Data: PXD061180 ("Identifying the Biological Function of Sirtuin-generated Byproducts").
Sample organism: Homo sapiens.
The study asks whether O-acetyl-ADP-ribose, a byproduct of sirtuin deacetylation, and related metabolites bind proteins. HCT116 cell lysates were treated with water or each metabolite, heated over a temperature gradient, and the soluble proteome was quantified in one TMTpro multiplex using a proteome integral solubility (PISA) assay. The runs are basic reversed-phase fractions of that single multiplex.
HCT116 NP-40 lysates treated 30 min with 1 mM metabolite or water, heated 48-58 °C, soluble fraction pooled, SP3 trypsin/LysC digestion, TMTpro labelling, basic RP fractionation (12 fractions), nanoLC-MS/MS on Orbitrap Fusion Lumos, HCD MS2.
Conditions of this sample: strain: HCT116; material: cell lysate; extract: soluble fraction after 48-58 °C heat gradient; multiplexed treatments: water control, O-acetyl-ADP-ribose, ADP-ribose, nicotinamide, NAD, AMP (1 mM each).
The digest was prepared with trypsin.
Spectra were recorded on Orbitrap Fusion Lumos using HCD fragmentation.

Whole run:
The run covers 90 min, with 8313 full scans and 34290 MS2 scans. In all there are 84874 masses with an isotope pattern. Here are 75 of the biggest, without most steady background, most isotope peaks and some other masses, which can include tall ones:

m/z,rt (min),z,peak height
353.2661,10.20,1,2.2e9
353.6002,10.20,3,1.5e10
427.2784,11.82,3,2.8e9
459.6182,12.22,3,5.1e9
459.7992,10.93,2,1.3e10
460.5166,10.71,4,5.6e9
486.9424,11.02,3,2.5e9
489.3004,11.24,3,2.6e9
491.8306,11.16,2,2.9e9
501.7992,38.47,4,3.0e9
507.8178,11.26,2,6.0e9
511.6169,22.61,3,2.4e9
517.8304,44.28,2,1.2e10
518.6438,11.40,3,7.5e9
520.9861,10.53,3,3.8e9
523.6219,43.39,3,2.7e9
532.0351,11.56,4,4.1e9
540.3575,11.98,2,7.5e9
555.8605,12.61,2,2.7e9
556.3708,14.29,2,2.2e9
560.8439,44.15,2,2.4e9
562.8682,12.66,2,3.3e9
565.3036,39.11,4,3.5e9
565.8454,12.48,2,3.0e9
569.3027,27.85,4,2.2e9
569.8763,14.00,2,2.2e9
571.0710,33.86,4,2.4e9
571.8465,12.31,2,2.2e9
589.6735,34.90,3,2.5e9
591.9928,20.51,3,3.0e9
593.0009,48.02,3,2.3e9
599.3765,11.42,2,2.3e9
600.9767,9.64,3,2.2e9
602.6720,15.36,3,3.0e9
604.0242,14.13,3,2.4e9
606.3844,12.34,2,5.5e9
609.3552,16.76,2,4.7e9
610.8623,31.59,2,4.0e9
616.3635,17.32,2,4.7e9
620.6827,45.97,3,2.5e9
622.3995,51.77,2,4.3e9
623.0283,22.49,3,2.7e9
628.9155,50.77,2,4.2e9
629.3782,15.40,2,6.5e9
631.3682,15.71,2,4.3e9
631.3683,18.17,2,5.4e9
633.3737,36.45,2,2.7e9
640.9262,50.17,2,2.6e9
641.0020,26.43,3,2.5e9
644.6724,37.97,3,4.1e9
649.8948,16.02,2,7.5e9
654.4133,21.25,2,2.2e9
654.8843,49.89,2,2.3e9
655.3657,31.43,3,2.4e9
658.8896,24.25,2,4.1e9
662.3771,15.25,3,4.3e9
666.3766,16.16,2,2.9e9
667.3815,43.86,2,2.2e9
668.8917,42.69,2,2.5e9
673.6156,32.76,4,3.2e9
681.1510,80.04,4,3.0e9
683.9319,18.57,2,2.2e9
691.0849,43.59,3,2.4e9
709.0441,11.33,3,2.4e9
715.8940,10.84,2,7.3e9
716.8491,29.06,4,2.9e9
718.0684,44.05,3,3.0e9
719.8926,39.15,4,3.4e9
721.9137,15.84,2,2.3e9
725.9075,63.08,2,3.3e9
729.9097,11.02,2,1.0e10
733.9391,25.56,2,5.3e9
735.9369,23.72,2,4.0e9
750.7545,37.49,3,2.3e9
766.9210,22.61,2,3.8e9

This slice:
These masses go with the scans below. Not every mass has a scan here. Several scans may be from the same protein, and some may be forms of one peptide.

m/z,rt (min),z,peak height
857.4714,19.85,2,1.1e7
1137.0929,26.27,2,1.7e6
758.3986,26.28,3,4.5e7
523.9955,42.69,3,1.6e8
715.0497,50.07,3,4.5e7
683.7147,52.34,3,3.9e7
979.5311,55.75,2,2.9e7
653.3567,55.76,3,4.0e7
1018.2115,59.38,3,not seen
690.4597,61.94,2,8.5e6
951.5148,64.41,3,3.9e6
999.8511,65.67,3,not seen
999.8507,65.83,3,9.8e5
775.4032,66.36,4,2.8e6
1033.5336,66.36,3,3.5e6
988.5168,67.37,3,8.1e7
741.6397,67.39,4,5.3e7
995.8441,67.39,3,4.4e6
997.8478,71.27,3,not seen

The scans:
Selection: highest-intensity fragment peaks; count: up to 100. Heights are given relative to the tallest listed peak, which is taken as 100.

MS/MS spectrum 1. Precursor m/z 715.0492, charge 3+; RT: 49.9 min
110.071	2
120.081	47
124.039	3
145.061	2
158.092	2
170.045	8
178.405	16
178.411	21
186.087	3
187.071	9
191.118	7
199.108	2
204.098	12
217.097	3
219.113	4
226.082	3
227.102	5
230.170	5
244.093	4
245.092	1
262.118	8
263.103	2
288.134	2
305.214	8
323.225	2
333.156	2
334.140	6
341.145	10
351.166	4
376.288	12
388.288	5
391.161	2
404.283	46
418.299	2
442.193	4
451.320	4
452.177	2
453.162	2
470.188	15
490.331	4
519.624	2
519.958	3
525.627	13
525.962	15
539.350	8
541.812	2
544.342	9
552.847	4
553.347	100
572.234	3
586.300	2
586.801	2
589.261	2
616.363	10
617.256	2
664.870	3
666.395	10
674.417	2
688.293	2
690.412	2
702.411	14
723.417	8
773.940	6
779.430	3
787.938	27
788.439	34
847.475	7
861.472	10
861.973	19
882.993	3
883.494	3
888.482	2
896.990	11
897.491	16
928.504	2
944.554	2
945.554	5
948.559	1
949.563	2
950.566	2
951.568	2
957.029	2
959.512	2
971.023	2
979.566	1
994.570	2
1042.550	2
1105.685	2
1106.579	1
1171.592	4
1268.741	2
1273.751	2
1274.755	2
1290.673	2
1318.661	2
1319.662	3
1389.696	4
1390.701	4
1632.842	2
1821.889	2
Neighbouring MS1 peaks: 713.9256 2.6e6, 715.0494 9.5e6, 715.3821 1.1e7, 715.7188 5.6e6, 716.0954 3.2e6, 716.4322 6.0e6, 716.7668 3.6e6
Annotated peaks: 204.098 -> y2 +NA, 351.166 -> y3 +F, 404.283 -> b1 +(+304.21)-V, 616.363 -> b3 +PD, 1105.685 -> b5 +GK(+304.21), 553.347 -> b5(2+), 666.395 -> b7(2+) +PE, 723.417 -> b8(2+) +N, 787.938 -> b9(2+) +E, 861.472 -> b10(2+) +F, 896.990 -> b11(2+) +A, 186.087 -> y2-18, 187.071 -> y2-17, 333.156 -> y3-18, 334.140 -> y3-17, 544.342 -> b5-18(2+), 779.430 -> b9-17(2+), 888.482 -> b11-17(2+), 376.288 -> a1, 191.118 -> FA-28 internal, 199.108 -> PE-28 internal, 219.113 -> FA internal, 226.082 -> EN-18 internal, 227.102 -> PE internal, 244.093 -> EN internal, 262.118 -> FN internal, 341.145 -> PEN internal, 391.161 -> NEF internal, 470.188 -> PENE internal, 490.331 -> GK(+304.21) internal, 617.256 -> PENEF internal, 688.293 -> PENEFA internal, 702.411 -> PDGK(+304.21) internal, 928.504 -> PDGK(+304.21)PE internal, 120.081 -> imm F, 305.214 -> tag ion, 788.439 -> b9(2+) isotope, 861.973 -> b10(2+) isotope, 897.491 -> b11(2+) isotope
Possible peptides:
- (+304.21)-VPDGK(+304.21)PENEFAFNA | very strong, 99%

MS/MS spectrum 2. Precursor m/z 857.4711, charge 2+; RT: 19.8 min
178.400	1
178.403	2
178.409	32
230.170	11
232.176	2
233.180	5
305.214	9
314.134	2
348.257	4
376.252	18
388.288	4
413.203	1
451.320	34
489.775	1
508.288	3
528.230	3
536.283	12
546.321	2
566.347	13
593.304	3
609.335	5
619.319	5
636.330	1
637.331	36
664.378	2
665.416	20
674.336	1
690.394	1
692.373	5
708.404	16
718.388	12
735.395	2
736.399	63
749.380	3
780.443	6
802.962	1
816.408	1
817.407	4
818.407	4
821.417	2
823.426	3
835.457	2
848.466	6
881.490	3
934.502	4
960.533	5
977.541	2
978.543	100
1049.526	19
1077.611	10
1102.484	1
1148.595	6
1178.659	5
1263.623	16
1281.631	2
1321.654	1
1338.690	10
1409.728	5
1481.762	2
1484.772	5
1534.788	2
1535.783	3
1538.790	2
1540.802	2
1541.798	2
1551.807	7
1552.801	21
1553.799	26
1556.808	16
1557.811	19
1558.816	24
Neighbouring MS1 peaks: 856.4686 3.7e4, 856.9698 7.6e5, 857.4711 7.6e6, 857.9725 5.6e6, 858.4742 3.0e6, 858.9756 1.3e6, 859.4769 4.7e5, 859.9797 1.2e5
Annotated peaks: 451.320 -> y1 +K(+304.21), 566.347 -> y2 +D, 665.416 -> y3 +V, 780.443 -> y4 +D, 881.490 -> y5 +T, 978.543 -> y6 +P, 489.775 -> y6(2+), 1077.611 -> y7 +V, 1178.659 -> y8 +T, 1338.690 -> y9 +C(+57.02), 376.252 -> b1 +(+304.21)-A, 536.283 -> b2 +C(+57.02), 637.331 -> b3 +T, 736.399 -> b4 +V, 934.502 -> b6 +PT, 1049.526 -> b7 +D, 1148.595 -> b8 +V, 1263.623 -> b9 +D, 960.533 -> y6-18, 1321.654 -> y9-17, 619.319 -> b3-18, 718.388 -> b4-18, 348.257 -> a1, 508.288 -> a2, 609.335 -> a3, 708.404 -> a4, 848.466 -> precursor-18(2+), 314.134 -> PTD internal, 413.203 -> VPTD internal, 528.230 -> PTDVD internal, 305.214 -> tag ion
Possible peptides:
- (+304.21)-AC(+57.02)TVPTDVDK(+304.21) | very strong, 99%

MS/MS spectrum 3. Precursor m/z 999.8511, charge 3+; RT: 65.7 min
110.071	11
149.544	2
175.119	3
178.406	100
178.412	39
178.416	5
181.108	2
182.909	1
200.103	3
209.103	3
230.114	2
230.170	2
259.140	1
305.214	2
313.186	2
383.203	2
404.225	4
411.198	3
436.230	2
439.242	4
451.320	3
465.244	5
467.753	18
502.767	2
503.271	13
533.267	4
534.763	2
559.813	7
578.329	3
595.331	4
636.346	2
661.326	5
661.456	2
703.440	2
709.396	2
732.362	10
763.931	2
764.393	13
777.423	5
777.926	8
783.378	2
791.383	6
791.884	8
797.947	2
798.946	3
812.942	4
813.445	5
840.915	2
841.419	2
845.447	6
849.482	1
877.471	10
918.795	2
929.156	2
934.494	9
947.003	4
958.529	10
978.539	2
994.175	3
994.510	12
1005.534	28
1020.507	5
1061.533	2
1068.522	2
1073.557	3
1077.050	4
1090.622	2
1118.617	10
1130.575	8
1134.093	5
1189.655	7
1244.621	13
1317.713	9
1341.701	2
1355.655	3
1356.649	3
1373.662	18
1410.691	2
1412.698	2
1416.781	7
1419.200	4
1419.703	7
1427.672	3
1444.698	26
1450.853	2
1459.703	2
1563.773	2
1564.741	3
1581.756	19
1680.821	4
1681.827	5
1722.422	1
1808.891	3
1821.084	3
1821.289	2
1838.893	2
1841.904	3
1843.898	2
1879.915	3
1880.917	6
Annotated peaks: 175.119 -> y1 +R, 404.225 -> y3 +QT, 533.267 -> y4 +E, 661.326 -> y5 +Q, 732.362 -> y6 +A, 845.447 -> y7 +I, 958.529 -> y8 +I, 1073.557 -> y9 +D, 1130.575 -> y10 +G, 1244.621 -> y11 +N, 1373.662 -> y12 +E, 1444.698 -> y13 +A, 1581.756 -> y14 +H, 791.383 -> y14(2+), 1680.821 -> y15 +V, 840.915 -> y15(2+), 1808.891 -> y16 +Q, 1879.915 -> y17 +A, 465.244 -> b1 +(+304.21)-C(+57.02), 578.329 -> b2 +L, 764.393 -> b4 +GE, 877.471 -> b5 +L, 934.494 -> b6 +G, 1005.534 -> b7 +A, 1118.617 -> b8 +I, 1189.655 -> b9 +A, 1317.713 -> b10 +Q, 1416.781 -> b11 +V, 777.423 -> b12(2+) +H, 812.942 -> b13(2+) +A, 1020.507 -> b17(2+), 1077.050 -> b18(2+) +I, 259.140 -> y2-17, 1355.655 -> y12-18, 1427.672 -> y13-17, 1564.741 -> y14-17, 849.482 -> a5, 1090.622 -> a8, 994.175 -> precursor-17(3+), 181.108 -> HA-28 internal, 200.103 -> AQ internal, 209.103 -> HA internal, 230.114 -> QT internal, 313.186 -> IAQ internal, 436.230 -> AQVH internal, 110.071 -> imm H, 305.214 -> tag ion, 777.926 -> b12(2+) isotope, 791.884 -> y14(2+) isotope, 813.445 -> b13(2+) isotope, 841.419 -> y15(2+) isotope, 1356.649 -> y12-18 isotope, 1681.827 -> y15 isotope, 1880.917 -> y17 isotope
Possible peptides:
- (+304.21)-C(+57.02)LGELGAIAQVHAENGDIIAQEQTR | very strong, 99%

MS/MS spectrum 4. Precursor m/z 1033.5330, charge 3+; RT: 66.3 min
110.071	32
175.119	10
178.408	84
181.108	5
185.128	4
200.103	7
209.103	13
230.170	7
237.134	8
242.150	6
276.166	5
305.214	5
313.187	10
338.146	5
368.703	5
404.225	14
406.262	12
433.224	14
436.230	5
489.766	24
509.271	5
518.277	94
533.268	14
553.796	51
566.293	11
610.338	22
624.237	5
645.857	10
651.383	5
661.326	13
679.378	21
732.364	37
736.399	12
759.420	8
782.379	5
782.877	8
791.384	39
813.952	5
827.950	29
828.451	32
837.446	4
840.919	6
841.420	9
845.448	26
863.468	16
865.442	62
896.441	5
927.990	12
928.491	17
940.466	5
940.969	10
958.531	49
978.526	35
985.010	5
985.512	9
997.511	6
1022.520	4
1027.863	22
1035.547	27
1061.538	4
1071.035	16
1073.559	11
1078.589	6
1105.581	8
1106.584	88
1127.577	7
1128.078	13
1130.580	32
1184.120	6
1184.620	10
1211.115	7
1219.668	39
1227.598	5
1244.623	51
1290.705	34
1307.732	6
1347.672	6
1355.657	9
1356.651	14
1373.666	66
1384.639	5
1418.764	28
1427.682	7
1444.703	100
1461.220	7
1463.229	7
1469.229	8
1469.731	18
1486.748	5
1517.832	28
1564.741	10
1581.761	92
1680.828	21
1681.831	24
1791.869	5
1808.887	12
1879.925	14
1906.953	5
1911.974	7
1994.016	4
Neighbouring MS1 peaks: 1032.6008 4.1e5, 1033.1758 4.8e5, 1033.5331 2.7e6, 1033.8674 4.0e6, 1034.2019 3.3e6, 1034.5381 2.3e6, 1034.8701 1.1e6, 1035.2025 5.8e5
Compared with scan 3, this peptide measures about 101.05 Da heavier. Recurring here: that scan's y12, y13, y14, y14(2+), y15, y15(2+), y16 and y17. Shifted by that mass: scan 3's b1 to 566.293 (b2 here), b2 to 679.378 (b3 here), b4 to 865.442 (b5 here), b5 to 978.526 (b6 here), b6 to 1035.547 (b7 here).
Annotated peaks: 175.119 -> y1 +R, 276.166 -> y2 +T, 404.225 -> y3 +Q, 533.268 -> y4 +E, 661.326 -> y5 +Q, 732.364 -> y6 +A, 845.448 -> y7 +I, 958.531 -> y8 +I, 1073.559 -> y9 +D, 1130.580 -> y10 +G, 1244.623 -> y11 +N, 1373.666 -> y12 +E, 1444.703 -> y13 +A, 1581.761 -> y14 +H, 791.384 -> y14(2+), 1680.828 -> y15 +V, 840.919 -> y15(2+), 1808.887 -> y16 +Q, 1879.925 -> y17 +A, 940.466 -> y17(2+), 406.262 -> b1 +(+304.21)-T, 566.293 -> b2 +C(+57.02), 679.378 -> b3 +L, 736.399 -> b4 +G, 865.442 -> b5 +E, 978.526 -> b6 +L, 1035.547 -> b7 +G, 1106.584 -> b8 +A, 1219.668 -> b9 +I, 1290.705 -> b10 +A, 1418.764 -> b11 +Q, 1517.832 -> b12 +V, 827.950 -> b13(2+) +H, 863.468 -> b14(2+) +A, 927.990 -> b15(2+) +E, 985.010 -> b16(2+) +N, 1071.035 -> b18(2+) +GD, 1127.577 -> b19(2+) +I, 1184.120 -> b20(2+) +I, 1227.598 -> y11-17, 1355.657 -> y12-18, 1356.651 -> y12-17, 1427.682 -> y13-17, 1564.741 -> y14-17, 782.379 -> y14-18(2+), 782.877 -> y14-17(2+), 1791.869 -> y16-17, 896.441 -> y16-17(2+), 1211.115 -> b21-17(2+), 651.383 -> a3, 837.446 -> a5, 1078.589 -> a8, 1027.863 -> precursor-17(3+), 181.108 -> HA-28 internal, 185.128 -> AI internal, 200.103 -> AQ internal, 209.103 -> HA internal, 237.134 -> VH internal, 242.150 -> LGA internal, 313.187 -> IAQ internal, 338.146 -> HAE internal, 436.230 -> AQVH internal, 110.071 -> imm H, 305.214 -> tag ion, 828.451 -> b13(2+) isotope, 841.420 -> y15(2+) isotope, 928.491 -> b15(2+) isotope, 940.969 -> y17(2+) isotope, 985.512 -> b16(2+) isotope, 1128.078 -> b19(2+) isotope, 1184.620 -> b20(2+) isotope, 1681.831 -> y15 isotope
Possible peptides:
- (+304.21)-TC(+57.02)LGELGAIAQVHAENGDIIAQEQTR | very strong, 99%

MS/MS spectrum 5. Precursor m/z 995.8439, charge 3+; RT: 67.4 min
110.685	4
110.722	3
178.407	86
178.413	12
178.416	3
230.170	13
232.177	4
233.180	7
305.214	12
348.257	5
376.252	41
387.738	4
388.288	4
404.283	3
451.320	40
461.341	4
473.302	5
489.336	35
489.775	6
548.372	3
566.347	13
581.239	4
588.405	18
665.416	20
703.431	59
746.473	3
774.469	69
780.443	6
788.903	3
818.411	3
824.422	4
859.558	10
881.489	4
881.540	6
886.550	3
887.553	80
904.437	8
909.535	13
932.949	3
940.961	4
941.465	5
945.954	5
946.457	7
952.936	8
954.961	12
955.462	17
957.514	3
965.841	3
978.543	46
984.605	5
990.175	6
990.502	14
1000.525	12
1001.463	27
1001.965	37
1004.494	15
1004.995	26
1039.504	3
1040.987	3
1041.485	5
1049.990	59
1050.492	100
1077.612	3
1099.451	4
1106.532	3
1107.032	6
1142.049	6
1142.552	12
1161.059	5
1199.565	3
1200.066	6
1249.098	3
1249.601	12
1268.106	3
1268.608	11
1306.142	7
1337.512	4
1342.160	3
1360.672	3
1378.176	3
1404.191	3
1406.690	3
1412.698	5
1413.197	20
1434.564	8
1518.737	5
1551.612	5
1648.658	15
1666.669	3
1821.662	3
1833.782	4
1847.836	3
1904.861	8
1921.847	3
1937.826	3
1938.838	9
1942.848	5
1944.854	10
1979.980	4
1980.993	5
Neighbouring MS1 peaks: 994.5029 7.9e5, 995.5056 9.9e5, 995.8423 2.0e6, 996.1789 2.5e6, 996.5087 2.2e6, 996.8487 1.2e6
Annotated peaks: no ion series assigned
Possible peptides: unidentified

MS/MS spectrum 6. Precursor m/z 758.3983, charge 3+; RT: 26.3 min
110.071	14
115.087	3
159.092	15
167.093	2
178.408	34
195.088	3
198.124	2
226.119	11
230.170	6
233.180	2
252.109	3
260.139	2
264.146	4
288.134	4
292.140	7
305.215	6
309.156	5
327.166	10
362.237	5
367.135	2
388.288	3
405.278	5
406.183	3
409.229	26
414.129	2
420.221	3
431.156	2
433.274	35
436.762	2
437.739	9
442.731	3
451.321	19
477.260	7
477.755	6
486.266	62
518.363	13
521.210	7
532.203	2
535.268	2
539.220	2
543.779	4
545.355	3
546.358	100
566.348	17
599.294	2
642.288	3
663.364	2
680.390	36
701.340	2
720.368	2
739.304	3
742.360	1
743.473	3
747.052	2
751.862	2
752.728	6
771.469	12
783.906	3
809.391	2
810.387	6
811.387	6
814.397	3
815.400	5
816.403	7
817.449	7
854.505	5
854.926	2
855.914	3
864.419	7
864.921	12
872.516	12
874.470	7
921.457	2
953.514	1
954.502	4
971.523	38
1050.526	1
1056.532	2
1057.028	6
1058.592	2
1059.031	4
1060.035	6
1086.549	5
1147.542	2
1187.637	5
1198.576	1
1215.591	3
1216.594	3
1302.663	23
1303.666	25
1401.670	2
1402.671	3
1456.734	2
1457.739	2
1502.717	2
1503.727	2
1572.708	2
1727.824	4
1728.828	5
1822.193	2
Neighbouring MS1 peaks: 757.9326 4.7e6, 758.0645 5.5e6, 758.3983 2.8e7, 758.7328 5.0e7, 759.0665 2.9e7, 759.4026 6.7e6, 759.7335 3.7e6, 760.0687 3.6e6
Annotated peaks: 451.321 -> y1 +K(+304.21), 566.348 -> y2 +D, 680.390 -> y3 +N, 817.449 -> y4 +H, 409.229 -> y4(2+), 874.470 -> y5 +G, 437.739 -> y5(2+), 971.523 -> y6 +P, 486.266 -> y6(2+), 1086.549 -> y7 +D, 543.779 -> y7(2+), 1215.591 -> y8 +E, 1401.670 -> y9 +W, 701.340 -> y9(2+), 1502.717 -> y10 +T, 751.862 -> y10(2+), 1727.824 -> y12 +PQ, 864.419 -> y12(2+), 362.237 -> b1 +(+304.21)-G, 433.274 -> b2 +A, 546.358 -> b3 +I, 771.469 -> b5 +PQ, 872.516 -> b6 +T, 1058.592 -> b7 +W, 1187.637 -> b8 +E, 1302.663 -> b9 +D, 1456.734 -> b11 +PG, 663.364 -> y3-17, 953.514 -> y6-18, 954.502 -> y6-17, 477.260 -> y6-18(2+), 477.755 -> y6-17(2+), 535.268 -> y7-17(2+), 1198.576 -> y8-17, 599.294 -> y8-18(2+), 854.505 -> b6-18, 405.278 -> a2, 518.363 -> a3, 743.473 -> a5, 752.728 -> precursor-17(3+), 167.093 -> GH-28 internal, 195.088 -> GH internal, 198.124 -> PQ-28 internal, 226.119 -> PQ internal, 252.109 -> HN internal, 260.139 -> TW-28 internal, 288.134 -> TW internal, 292.140 -> PGH internal, 309.156 -> PQT-18 internal, 327.166 -> PQT internal, 367.135 -> HND internal, 406.183 -> PGHN internal, 431.156 -> WED internal, 521.210 -> PGHND internal, 532.203 -> TWED internal, 642.288 -> PQTWE internal, 110.071 -> imm H, 159.092 -> imm W, 305.215 -> tag ion, 864.921 -> y12(2+) isotope, 1216.594 -> y8 isotope, 1303.666 -> b9 isotope, 1402.671 -> y9 isotope, 1457.739 -> b11 isotope, 1503.727 -> y10 isotope, 1728.828 -> y12 isotope
Possible peptides:
- (+304.21)-GAIPQTWEDPGHNDK(+304.21) | very strong, 99%

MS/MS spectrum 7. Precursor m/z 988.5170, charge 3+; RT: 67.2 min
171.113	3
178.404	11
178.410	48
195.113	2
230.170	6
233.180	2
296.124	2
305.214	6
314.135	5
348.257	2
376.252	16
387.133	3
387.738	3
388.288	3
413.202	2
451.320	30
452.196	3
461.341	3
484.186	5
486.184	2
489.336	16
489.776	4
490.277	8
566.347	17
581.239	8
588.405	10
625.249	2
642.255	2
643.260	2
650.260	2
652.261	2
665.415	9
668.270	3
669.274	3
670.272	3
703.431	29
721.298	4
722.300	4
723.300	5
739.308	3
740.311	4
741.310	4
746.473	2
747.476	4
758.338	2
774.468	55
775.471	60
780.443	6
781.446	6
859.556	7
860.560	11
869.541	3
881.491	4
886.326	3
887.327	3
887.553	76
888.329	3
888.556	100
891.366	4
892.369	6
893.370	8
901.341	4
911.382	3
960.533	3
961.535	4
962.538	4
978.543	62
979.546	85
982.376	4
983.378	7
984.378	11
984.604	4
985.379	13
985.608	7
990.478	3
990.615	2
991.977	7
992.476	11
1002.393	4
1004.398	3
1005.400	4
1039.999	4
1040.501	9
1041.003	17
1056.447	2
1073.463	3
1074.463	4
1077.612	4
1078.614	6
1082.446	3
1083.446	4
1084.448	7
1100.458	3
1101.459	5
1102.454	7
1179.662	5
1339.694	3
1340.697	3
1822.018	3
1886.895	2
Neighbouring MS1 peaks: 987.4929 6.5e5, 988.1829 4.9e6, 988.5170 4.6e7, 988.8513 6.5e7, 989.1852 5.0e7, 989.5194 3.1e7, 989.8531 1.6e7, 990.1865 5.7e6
Compared with scan 2, the neutral mass is about 1249.60 Da heavier. The peaks in common include scan 2's y1, y2, y3, y4, y5, y6, y6(2+) and y7.
Annotated peaks: 451.320 -> y1 +K(+304.21), 566.347 -> y2 +D, 665.415 -> y3 +V, 780.443 -> y4 +D, 881.491 -> y5 +T, 978.543 -> y6 +P, 489.776 -> y6(2+), 1077.612 -> y7 +V, 990.478 -> y15(2+), 376.252 -> b1 +(+304.21)-A, 489.336 -> b2 +I, 588.405 -> b3 +V, 703.431 -> b4 +D, 774.468 -> b5 +A, 887.553 -> b6 +L, 984.604 -> b7 +P, 960.533 -> y6-18, 869.541 -> b6-18, 348.257 -> a1, 461.341 -> a2, 746.473 -> a5, 859.556 -> a6, 296.124 -> PTD-18 internal, 314.135 -> PTD internal, 387.133 -> PC(+57.02)E internal, 413.202 -> VPTD internal, 452.196 -> PPPC(+57.02) internal, 484.186 -> PPC(+57.02)E internal, 581.239 -> PPPC(+57.02)E internal, 642.255 -> PPC(+57.02)ESA internal, 668.270 -> PPPC(+57.02)ES internal, 305.214 -> tag ion, 961.535 -> y6-18 isotope, 962.538 -> y6-18 2nd isotope
Possible peptides:
- (+304.21)-AIVDALPPPC(+57.02)ESAC(+57.02)TVPTDVDK(+304.21) | very strong, 99%

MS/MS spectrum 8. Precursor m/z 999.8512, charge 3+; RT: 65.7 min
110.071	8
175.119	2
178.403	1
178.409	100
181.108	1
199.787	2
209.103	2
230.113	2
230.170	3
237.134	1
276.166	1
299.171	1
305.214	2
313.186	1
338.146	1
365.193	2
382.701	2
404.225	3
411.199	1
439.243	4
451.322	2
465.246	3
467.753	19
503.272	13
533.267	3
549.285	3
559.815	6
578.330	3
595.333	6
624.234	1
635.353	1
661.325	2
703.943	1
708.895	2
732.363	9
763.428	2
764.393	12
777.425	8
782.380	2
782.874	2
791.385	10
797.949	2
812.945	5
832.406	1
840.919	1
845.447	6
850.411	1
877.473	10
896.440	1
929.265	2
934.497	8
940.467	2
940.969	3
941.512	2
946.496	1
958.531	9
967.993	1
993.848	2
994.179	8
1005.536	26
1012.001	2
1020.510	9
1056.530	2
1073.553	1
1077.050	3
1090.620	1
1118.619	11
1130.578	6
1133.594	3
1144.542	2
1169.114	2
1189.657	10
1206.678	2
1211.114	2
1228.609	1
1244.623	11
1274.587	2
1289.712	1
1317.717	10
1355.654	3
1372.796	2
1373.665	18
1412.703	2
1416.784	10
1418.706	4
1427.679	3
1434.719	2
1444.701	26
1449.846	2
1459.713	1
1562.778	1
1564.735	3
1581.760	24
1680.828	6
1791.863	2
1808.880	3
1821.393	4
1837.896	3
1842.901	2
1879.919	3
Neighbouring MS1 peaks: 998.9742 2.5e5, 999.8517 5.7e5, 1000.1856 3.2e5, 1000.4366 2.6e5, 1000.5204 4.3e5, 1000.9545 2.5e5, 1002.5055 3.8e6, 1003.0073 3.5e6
The same precursor as scan 3 and at about the same time. The peaks in common include that scan's y12, y13, y14, y14(2+), y15, y15(2+), y16 and y17.
Annotated peaks: 175.119 -> y1 +R, 276.166 -> y2 +T, 404.225 -> y3 +Q, 533.267 -> y4 +E, 661.325 -> y5 +Q, 732.363 -> y6 +A, 845.447 -> y7 +I, 958.531 -> y8 +I, 1073.553 -> y9 +D, 1130.578 -> y10 +G, 1244.623 -> y11 +N, 1373.665 -> y12 +E, 1444.701 -> y13 +A, 1581.760 -> y14 +H, 791.385 -> y14(2+), 1680.828 -> y15 +V, 840.919 -> y15(2+), 1808.880 -> y16 +Q, 1879.919 -> y17 +A, 940.467 -> y17(2+), 465.246 -> b1 +(+304.21)-C(+57.02), 578.330 -> b2 +L, 635.353 -> b3 +G, 764.393 -> b4 +E, 877.473 -> b5 +L, 934.497 -> b6 +G, 1005.536 -> b7 +A, 1118.619 -> b8 +I, 1189.657 -> b9 +A, 1317.717 -> b10 +Q, 1416.784 -> b11 +V, 777.425 -> b12(2+) +H, 812.945 -> b13(2+) +A, 1020.510 -> b17(2+), 1077.050 -> b18(2+) +I, 1133.594 -> b19(2+) +I, 1169.114 -> b20(2+) +A, 941.512 -> y8-17, 1056.530 -> y9-17, 1355.654 -> y12-18, 1427.679 -> y13-17, 1564.735 -> y14-17, 782.380 -> y14-18(2+), 782.874 -> y14-17(2+), 832.406 -> y15-17(2+), 1791.863 -> y16-17, 896.440 -> y16-17(2+), 1012.001 -> b17-17(2+), 1090.620 -> a8, 1289.712 -> a10, 993.848 -> precursor-18(3+), 994.179 -> precursor-17(3+), 181.108 -> HA-28 internal, 209.103 -> HA internal, 230.113 -> QT internal, 237.134 -> VH internal, 299.171 -> AQV internal, 313.186 -> IAQ internal, 338.146 -> HAE internal, 365.193 -> QVH internal, 110.071 -> imm H, 305.214 -> tag ion, 940.969 -> y17(2+) isotope
Possible peptides:
- (+304.21)-C(+57.02)LGELGAIAQVHAENGDIIAQEQTR | very strong, 99%

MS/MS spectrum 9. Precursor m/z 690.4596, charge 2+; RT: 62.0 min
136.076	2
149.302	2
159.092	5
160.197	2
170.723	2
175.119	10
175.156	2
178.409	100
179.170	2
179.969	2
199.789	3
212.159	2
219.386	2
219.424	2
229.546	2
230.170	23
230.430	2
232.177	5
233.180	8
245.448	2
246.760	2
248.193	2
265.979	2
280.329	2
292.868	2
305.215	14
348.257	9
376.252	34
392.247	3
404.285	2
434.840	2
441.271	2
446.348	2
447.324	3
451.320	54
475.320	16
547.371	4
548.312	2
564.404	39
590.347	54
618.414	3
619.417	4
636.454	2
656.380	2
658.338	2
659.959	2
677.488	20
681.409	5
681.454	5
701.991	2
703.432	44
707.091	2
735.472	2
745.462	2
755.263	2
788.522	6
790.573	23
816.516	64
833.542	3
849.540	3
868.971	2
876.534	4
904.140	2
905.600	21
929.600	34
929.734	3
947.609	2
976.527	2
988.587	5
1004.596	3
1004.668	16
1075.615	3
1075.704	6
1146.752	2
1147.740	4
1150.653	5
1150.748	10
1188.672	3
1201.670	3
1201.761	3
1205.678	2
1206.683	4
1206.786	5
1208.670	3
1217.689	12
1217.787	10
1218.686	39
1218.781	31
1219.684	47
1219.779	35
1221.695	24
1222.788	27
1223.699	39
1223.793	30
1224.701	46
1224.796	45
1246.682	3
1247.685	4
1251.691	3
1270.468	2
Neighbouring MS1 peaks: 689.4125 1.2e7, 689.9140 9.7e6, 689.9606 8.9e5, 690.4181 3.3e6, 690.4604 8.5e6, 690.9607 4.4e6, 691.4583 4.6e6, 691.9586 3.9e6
Annotated peaks: 451.320 -> y1 +K(+304.21), 564.404 -> y2 +L, 677.488 -> y3 +L, 790.573 -> y4 +L, 905.600 -> y5 +D, 1004.668 -> y6 +V, 376.252 -> b1 +(+304.21)-A, 475.320 -> b2 +V, 590.347 -> b3 +D, 703.432 -> b4 +L, 816.516 -> b5 +L, 929.600 -> b6 +L, 348.257 -> a1, 447.324 -> a2, 788.522 -> a5, 681.454 -> precursor-18(2+), 441.271 -> VDLL internal, 305.215 -> tag ion
Possible peptides:
- (+304.21)-AVDLLLK(+304.21) | very weak, 20%
- (+304.21)-ADVLLLK(+304.21) | very weak, 10%
- (+304.21)-ADVILLK(+304.21) | very weak, 10%
- none of these | weak, 60%

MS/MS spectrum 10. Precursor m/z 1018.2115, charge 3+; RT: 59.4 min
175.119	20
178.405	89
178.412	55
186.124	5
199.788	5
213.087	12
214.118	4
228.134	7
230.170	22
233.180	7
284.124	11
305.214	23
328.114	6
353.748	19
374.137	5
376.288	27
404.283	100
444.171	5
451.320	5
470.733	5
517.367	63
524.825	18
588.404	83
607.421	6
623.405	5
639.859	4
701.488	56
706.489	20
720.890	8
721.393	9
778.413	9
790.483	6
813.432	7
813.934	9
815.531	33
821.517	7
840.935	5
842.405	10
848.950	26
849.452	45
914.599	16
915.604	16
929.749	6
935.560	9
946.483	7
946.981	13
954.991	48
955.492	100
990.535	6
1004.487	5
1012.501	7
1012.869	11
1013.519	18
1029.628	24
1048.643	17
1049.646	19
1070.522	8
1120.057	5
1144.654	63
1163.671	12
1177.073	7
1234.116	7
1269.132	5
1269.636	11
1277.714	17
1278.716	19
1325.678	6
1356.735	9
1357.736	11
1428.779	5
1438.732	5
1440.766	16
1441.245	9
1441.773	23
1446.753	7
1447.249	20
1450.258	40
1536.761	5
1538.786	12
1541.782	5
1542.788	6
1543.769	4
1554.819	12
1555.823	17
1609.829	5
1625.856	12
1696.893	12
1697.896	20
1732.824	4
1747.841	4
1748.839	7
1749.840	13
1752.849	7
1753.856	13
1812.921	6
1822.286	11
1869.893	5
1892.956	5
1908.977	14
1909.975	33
Annotated peaks: 175.119 -> y1 +R, 607.421 -> y2 +K(+304.21), 706.489 -> y3 +V, 353.748 -> y3(2+), 821.517 -> y4 +D, 935.560 -> y5 +N, 1048.643 -> y6 +I, 524.825 -> y6(2+), 1163.671 -> y7 +D, 1277.714 -> y8 +N, 1440.766 -> y9 +Y, 720.890 -> y9(2+), 1554.819 -> y10 +N, 1625.856 -> y11 +A, 813.432 -> y11(2+), 1696.893 -> y12 +A, 848.950 -> y12(2+), 1908.977 -> y14 +PD, 954.991 -> y14(2+), 1012.501 -> y15(2+) +D, 404.283 -> b1 +(+304.21)-V, 517.367 -> b2 +I, 588.404 -> b3 +A, 701.488 -> b4 +I, 815.531 -> b5 +N, 914.599 -> b6 +V, 1029.628 -> b7 +D, 1144.654 -> b8 +D, 1356.735 -> b10 +PD, 946.483 -> y14-17(2+), 376.288 -> a1, 186.124 -> NV-28 internal, 213.087 -> DP internal, 214.118 -> NV internal, 228.134 -> IN internal, 284.124 -> PDA internal, 328.114 -> DDP internal, 444.171 -> NVDD internal, 305.214 -> tag ion, 721.393 -> y9(2+) isotope, 813.934 -> y11(2+) isotope, 849.452 -> y12(2+) isotope, 915.604 -> b6 isotope, 946.981 -> y14-17(2+) isotope, 955.492 -> y14(2+) isotope, 1049.646 -> y6 isotope, 1278.716 -> y8 isotope, 1357.736 -> b10 isotope, 1441.773 -> y9 isotope, 1555.823 -> y10 isotope, 1697.896 -> y12 isotope
Possible peptides:
- (+304.21)-VIAINVDDPDAANYNDINDVK(+304.21)R | very strong, 99%

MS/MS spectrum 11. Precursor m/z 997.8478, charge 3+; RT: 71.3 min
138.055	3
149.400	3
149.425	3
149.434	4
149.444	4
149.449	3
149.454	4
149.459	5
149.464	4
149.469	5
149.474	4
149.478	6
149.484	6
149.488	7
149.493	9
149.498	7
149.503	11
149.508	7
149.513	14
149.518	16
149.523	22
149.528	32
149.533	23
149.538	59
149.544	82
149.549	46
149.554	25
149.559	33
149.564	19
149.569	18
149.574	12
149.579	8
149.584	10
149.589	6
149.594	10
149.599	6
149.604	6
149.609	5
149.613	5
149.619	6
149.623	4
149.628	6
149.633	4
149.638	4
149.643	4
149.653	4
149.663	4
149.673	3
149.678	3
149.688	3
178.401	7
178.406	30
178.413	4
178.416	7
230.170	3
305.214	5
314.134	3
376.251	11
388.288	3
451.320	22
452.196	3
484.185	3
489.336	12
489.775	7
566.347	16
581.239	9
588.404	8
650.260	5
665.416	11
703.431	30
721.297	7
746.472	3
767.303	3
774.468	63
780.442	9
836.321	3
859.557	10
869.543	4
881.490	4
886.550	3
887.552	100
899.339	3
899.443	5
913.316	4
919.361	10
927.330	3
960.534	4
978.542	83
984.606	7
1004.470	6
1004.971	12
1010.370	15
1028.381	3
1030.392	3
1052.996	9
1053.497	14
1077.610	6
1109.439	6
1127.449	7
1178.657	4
Against scan 7, this peptide measures about 27.99 Da heavier. Shared peaks include that scan's y1, y2, y3, y4, y5, y6, y6(2+) and y7. Moved by the same mass, divided by the ion's charge: that scan's y15(2+) to 1004.470.
Annotated peaks: 451.320 -> y1 +K(+304.21), 566.347 -> y2 +D, 665.416 -> y3 +V, 780.442 -> y4 +D, 881.490 -> y5 +T, 978.542 -> y6 +P, 489.775 -> y6(2+), 1077.610 -> y7 +V, 1178.657 -> y8 +T, 1004.470 -> y15(2+), 1052.996 -> y16(2+) +P, 376.251 -> b1 +(+304.21)-A, 489.336 -> b2 +I, 588.404 -> b3 +V, 703.431 -> b4 +D, 774.468 -> b5 +A, 887.552 -> b6 +L, 984.606 -> b7 +P, 960.534 -> y6-18, 869.543 -> b6-18, 746.472 -> a5, 859.557 -> a6, 314.134 -> PTD internal, 452.196 -> PPPC(+57.02) internal, 484.185 -> PPC(+57.02)E internal, 581.239 -> PPPC(+57.02)E internal, 305.214 -> tag ion, 1004.971 -> y15(2+) isotope, 1053.497 -> y16(2+) isotope
Possible peptides:
- (+304.21)-AIVDALPPPC(+57.02)ES(+27.99)AC(+57.02)TVPTDVDK(+304.21) | moderate, 80%
- none of these | very weak, 20%

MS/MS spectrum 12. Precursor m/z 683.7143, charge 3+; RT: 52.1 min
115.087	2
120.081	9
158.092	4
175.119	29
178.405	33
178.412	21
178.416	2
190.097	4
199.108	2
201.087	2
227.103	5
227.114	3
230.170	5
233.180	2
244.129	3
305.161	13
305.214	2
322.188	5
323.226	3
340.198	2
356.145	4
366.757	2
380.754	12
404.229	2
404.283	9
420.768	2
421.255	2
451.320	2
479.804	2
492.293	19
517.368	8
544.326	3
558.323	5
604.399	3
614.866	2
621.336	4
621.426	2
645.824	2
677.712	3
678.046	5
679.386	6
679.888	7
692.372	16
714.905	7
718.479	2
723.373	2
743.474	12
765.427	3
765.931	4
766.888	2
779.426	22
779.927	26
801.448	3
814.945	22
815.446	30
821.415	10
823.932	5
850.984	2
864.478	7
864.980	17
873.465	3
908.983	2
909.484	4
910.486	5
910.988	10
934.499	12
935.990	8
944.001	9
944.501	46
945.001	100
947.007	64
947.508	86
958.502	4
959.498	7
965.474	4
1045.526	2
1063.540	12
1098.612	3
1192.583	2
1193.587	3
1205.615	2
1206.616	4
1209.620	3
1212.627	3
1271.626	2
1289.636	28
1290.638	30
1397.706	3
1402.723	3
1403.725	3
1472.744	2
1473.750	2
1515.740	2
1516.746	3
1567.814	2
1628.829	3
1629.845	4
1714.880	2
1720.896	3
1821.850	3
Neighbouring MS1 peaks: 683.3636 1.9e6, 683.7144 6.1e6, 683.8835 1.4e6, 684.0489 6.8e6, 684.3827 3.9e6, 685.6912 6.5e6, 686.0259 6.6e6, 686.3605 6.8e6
Annotated peaks: 175.119 -> y1 +R, 322.188 -> y2 +F, 421.255 -> y3 +V, 492.293 -> y4 +A, 621.336 -> y5 +E, 692.372 -> y6 +A, 821.415 -> y7 +E, 934.499 -> y8 +L, 1063.540 -> y9 +E, 1192.583 -> y10 +E, 1289.636 -> y11 +P, 723.373 -> y12(2+) +R, 766.888 -> y13(2+) +S, 404.283 -> b1 +(+304.21)-V, 517.368 -> b2 +L, 604.399 -> b3 +S, 380.754 -> b4(2+) +R, 558.323 -> b7(2+) +PEE, 614.866 -> b8(2+) +L, 679.386 -> b9(2+) +E, 714.905 -> b10(2+) +A, 779.426 -> b11(2+) +E, 814.945 -> b12(2+) +A, 864.478 -> b13(2+) +V, 158.092 -> y1-17, 305.161 -> y2-17, 404.229 -> y3-17, 1045.526 -> y9-18, 1271.626 -> y11-18, 1515.740 -> y13-17, 1628.829 -> y14-17, 743.474 -> b4-17, 420.768 -> b5-17(2+), 1098.612 -> b7-17, 677.712 -> precursor-18(3+), 678.046 -> precursor-17(3+), 356.145 -> PEE internal, 120.081 -> imm F, 305.214 -> tag ion, 679.888 -> b9(2+) isotope, 779.927 -> b11(2+) isotope, 815.446 -> b12(2+) isotope, 1193.587 -> y10 isotope, 1290.638 -> y11 isotope, 1516.746 -> y13-17 isotope, 1629.845 -> y14-17 isotope
Possible peptides:
- (+304.21)-VLSRPEELEAEAVFR | very strong, 99%

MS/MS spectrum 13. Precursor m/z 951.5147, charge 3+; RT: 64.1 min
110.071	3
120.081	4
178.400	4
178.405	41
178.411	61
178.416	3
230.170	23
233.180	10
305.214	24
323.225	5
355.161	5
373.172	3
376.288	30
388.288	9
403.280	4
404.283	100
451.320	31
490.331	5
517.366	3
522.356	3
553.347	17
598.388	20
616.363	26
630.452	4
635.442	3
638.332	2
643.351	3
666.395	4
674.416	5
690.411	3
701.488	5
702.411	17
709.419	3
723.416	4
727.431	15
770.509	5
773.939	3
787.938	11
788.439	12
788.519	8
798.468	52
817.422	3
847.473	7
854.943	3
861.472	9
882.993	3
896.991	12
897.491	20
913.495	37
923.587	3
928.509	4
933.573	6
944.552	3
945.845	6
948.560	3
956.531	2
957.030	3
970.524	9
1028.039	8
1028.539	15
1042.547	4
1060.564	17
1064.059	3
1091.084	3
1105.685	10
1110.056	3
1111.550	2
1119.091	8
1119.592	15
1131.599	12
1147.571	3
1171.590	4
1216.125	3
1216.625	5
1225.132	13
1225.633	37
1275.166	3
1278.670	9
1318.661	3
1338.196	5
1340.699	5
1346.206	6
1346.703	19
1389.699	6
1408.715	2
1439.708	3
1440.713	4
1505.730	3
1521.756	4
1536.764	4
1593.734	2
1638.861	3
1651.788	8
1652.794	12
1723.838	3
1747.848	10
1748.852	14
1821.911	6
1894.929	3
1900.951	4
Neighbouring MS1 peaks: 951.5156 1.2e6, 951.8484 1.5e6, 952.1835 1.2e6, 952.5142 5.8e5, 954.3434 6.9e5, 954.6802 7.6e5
Relative to scan 1, this peptide measures about 709.40 Da heavier. The peaks in common include that scan's b3, b5, b5(2+), b7(2+), b8(2+), b9(2+), b10(2+) and b11(2+). Shifted by that mass: scan 1's y2 to 913.495 (y5 here), y3 to 1060.564 (y6 here).
Annotated peaks: 451.320 -> y1 +K(+304.21), 598.388 -> y2 +F, 727.431 -> y3 +E, 798.468 -> y4 +A, 913.495 -> y5 +N(+0.98), 1060.564 -> y6 +F, 1131.599 -> y7 +A, 1278.670 -> y8 +F, 1521.756 -> y10 +NE, 1747.848 -> y12 +PE, 1119.091 -> y14(2+) +GK(+304.21), 1225.132 -> y16(2+) +PD, 404.283 -> b1 +(+304.21)-V, 616.363 -> b3 +PD, 1105.685 -> b5 +GK(+304.21), 553.347 -> b5(2+), 666.395 -> b7(2+) +PE, 723.416 -> b8(2+) +N, 787.938 -> b9(2+) +E, 861.472 -> b10(2+) +F, 896.991 -> b11(2+) +A, 970.524 -> b12(2+) +F, 1028.039 -> b13(2+) +N(+0.98), 709.419 -> y3-18, 1042.547 -> y6-18, 1389.699 -> y9-18, 1216.125 -> y16-18(2+), 1216.625 -> y16-17(2+), 376.288 -> a1, 945.845 -> precursor-17(3+), 490.331 -> GK(+304.21) internal, 702.411 -> PDGK(+304.21) internal, 928.509 -> PDGK(+304.21)PE internal, 120.081 -> imm F, 305.214 -> tag ion, 788.439 -> b9(2+) isotope, 897.491 -> b11(2+) isotope, 1028.539 -> b13(2+) isotope, 1119.592 -> y14(2+) isotope, 1225.633 -> y16(2+) isotope, 1748.852 -> y12 isotope
Possible peptides:
- (+304.21)-VPDGK(+304.21)PENEFAFN(+0.98)AEFK(+304.21) | very strong, 99%

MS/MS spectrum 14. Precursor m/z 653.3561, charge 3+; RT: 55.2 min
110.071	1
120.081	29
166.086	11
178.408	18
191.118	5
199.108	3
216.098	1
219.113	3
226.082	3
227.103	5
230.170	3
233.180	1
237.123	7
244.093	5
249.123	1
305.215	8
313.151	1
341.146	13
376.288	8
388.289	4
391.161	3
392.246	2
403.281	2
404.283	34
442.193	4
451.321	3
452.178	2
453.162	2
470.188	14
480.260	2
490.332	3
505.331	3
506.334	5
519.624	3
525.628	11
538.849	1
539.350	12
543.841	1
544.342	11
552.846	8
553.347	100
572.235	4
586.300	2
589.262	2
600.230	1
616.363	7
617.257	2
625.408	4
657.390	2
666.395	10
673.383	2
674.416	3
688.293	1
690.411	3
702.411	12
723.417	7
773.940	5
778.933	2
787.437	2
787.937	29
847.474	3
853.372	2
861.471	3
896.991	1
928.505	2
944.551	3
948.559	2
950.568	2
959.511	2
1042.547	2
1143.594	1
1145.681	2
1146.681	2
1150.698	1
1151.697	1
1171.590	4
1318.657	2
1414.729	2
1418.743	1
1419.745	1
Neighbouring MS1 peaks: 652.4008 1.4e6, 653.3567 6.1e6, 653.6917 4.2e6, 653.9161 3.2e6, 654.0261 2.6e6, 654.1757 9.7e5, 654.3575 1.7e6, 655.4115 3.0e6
Against scan 1, this peptide measures about 185.08 Da lighter. Recurring here: that scan's b1, b3, b5(2+), b7(2+), b8(2+), b9(2+), b10(2+) and b11(2+). Shifted by that mass: that scan's y3 to 166.086 (y1 here).
Annotated peaks: 166.086 -> y1 +F, 237.123 -> y2 +A, 853.372 -> y7, 404.283 -> b1 +(+304.21)-V, 616.363 -> b3 +PD, 673.383 -> b4 +G, 553.347 -> b5(2+) +K(+304.21), 666.395 -> b7(2+) +PE, 723.417 -> b8(2+) +N, 787.937 -> b9(2+) +E, 861.471 -> b10(2+) +F, 896.991 -> b11(2+) +A, 219.113 -> y2-18, 544.342 -> b5-18(2+), 657.390 -> b7-18(2+), 778.933 -> b9-18(2+), 376.288 -> a1, 199.108 -> PE-28 internal, 216.098 -> EN-28 internal, 226.082 -> EN-18 internal, 227.103 -> PE internal, 244.093 -> EN internal, 341.146 -> PEN internal, 391.161 -> NEF internal, 470.188 -> PENE internal, 490.332 -> GK(+304.21) internal, 617.257 -> PENEF internal, 688.293 -> PENEFA internal, 702.411 -> PDGK(+304.21) internal, 928.505 -> PDGK(+304.21)PE internal, 120.081 -> imm F, 305.215 -> tag ion
Possible peptides:
- (+304.21)-VPDGK(+304.21)PENEFAF | very strong, 99%

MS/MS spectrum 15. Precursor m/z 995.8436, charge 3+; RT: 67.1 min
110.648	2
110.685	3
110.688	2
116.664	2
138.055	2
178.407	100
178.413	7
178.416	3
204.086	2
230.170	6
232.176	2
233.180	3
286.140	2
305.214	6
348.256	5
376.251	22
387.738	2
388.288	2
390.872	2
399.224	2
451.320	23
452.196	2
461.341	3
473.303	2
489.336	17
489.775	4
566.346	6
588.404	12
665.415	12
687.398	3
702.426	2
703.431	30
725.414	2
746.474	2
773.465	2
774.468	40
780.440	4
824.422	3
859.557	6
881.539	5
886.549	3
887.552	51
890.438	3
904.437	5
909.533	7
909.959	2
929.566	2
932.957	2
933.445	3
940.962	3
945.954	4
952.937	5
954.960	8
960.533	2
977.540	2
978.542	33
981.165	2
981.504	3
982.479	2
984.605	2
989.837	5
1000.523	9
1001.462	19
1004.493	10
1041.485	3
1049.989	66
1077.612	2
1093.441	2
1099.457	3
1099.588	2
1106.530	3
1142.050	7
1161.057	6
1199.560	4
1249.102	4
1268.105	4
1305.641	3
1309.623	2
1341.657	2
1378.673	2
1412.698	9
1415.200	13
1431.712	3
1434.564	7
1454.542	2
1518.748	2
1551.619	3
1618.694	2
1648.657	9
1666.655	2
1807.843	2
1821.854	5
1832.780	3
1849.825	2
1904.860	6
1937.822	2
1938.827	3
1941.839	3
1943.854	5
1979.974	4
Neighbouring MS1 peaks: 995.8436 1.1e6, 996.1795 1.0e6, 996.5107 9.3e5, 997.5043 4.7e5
Annotated peaks: no ion series assigned
Possible peptides: none found

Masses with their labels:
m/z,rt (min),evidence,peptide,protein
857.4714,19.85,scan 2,(+304.21)-AC(+57.02)TVPTDVDK(+304.21),PPA1
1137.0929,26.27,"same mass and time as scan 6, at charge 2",(+304.21)-GAIPQTWEDPGHNDK(+304.21),PPA1
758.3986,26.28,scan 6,(+304.21)-GAIPQTWEDPGHNDK(+304.21),PPA1
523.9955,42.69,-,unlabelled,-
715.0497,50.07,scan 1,(+304.21)-VPDGK(+304.21)PENEFAFNA,PPA1
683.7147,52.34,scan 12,(+304.21)-VLSRPEELEAEAVFR,DPYSL3
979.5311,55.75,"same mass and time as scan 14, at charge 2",(+304.21)-VPDGK(+304.21)PENEFAF,PPA1
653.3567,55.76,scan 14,(+304.21)-VPDGK(+304.21)PENEFAF,PPA1
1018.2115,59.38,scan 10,(+304.21)-VIAINVDDPDAANYNDINDVK(+304.21)R,PPA1
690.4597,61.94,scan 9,(+304.21)-AVDLLLK(+304.21) (only a guess),-
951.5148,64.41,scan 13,(+304.21)-VPDGK(+304.21)PENEFAFN(+0.98)AEFK(+304.21),PPA1
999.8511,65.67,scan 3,(+304.21)-C(+57.02)LGELGAIAQVHAENGDIIAQEQTR,DPYSL3
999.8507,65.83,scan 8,(+304.21)-C(+57.02)LGELGAIAQVHAENGDIIAQEQTR,DPYSL3
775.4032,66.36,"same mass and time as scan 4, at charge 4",(+304.21)-TC(+57.02)LGELGAIAQVHAENGDIIAQEQTR,DPYSL3
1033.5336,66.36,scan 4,(+304.21)-TC(+57.02)LGELGAIAQVHAENGDIIAQEQTR,DPYSL3
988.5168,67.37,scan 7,(+304.21)-AIVDALPPPC(+57.02)ESAC(+57.02)TVPTDVDK(+304.21),PPA1
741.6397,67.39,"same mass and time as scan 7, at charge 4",(+304.21)-AIVDALPPPC(+57.02)ESAC(+57.02)TVPTDVDK(+304.21),PPA1
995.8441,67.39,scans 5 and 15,unlabelled,-
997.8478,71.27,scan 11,(+304.21)-AIVDALPPPC(+57.02)ES(+27.99)AC(+57.02)TVPTDVDK(+304.21) (uncertain),"PPA1, if the peptide is right"

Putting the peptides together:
- Scans 1, 2, 6, 7, 10, 13 and 14: 7 peptides of Inorganic pyrophosphatase (PPA1, Q15181). These scans cover residues 95-109, 156-177, 195-211 and 261-282 of its 289 residues. Scan 11 may belong here too.
- Scans 3, 4, 8 and 12: 3 peptides of Dihydropyrimidinase-related protein 3 (DPYSL3, Q14195). These scans cover residues 186-211 and 224-238 of its 570 residues.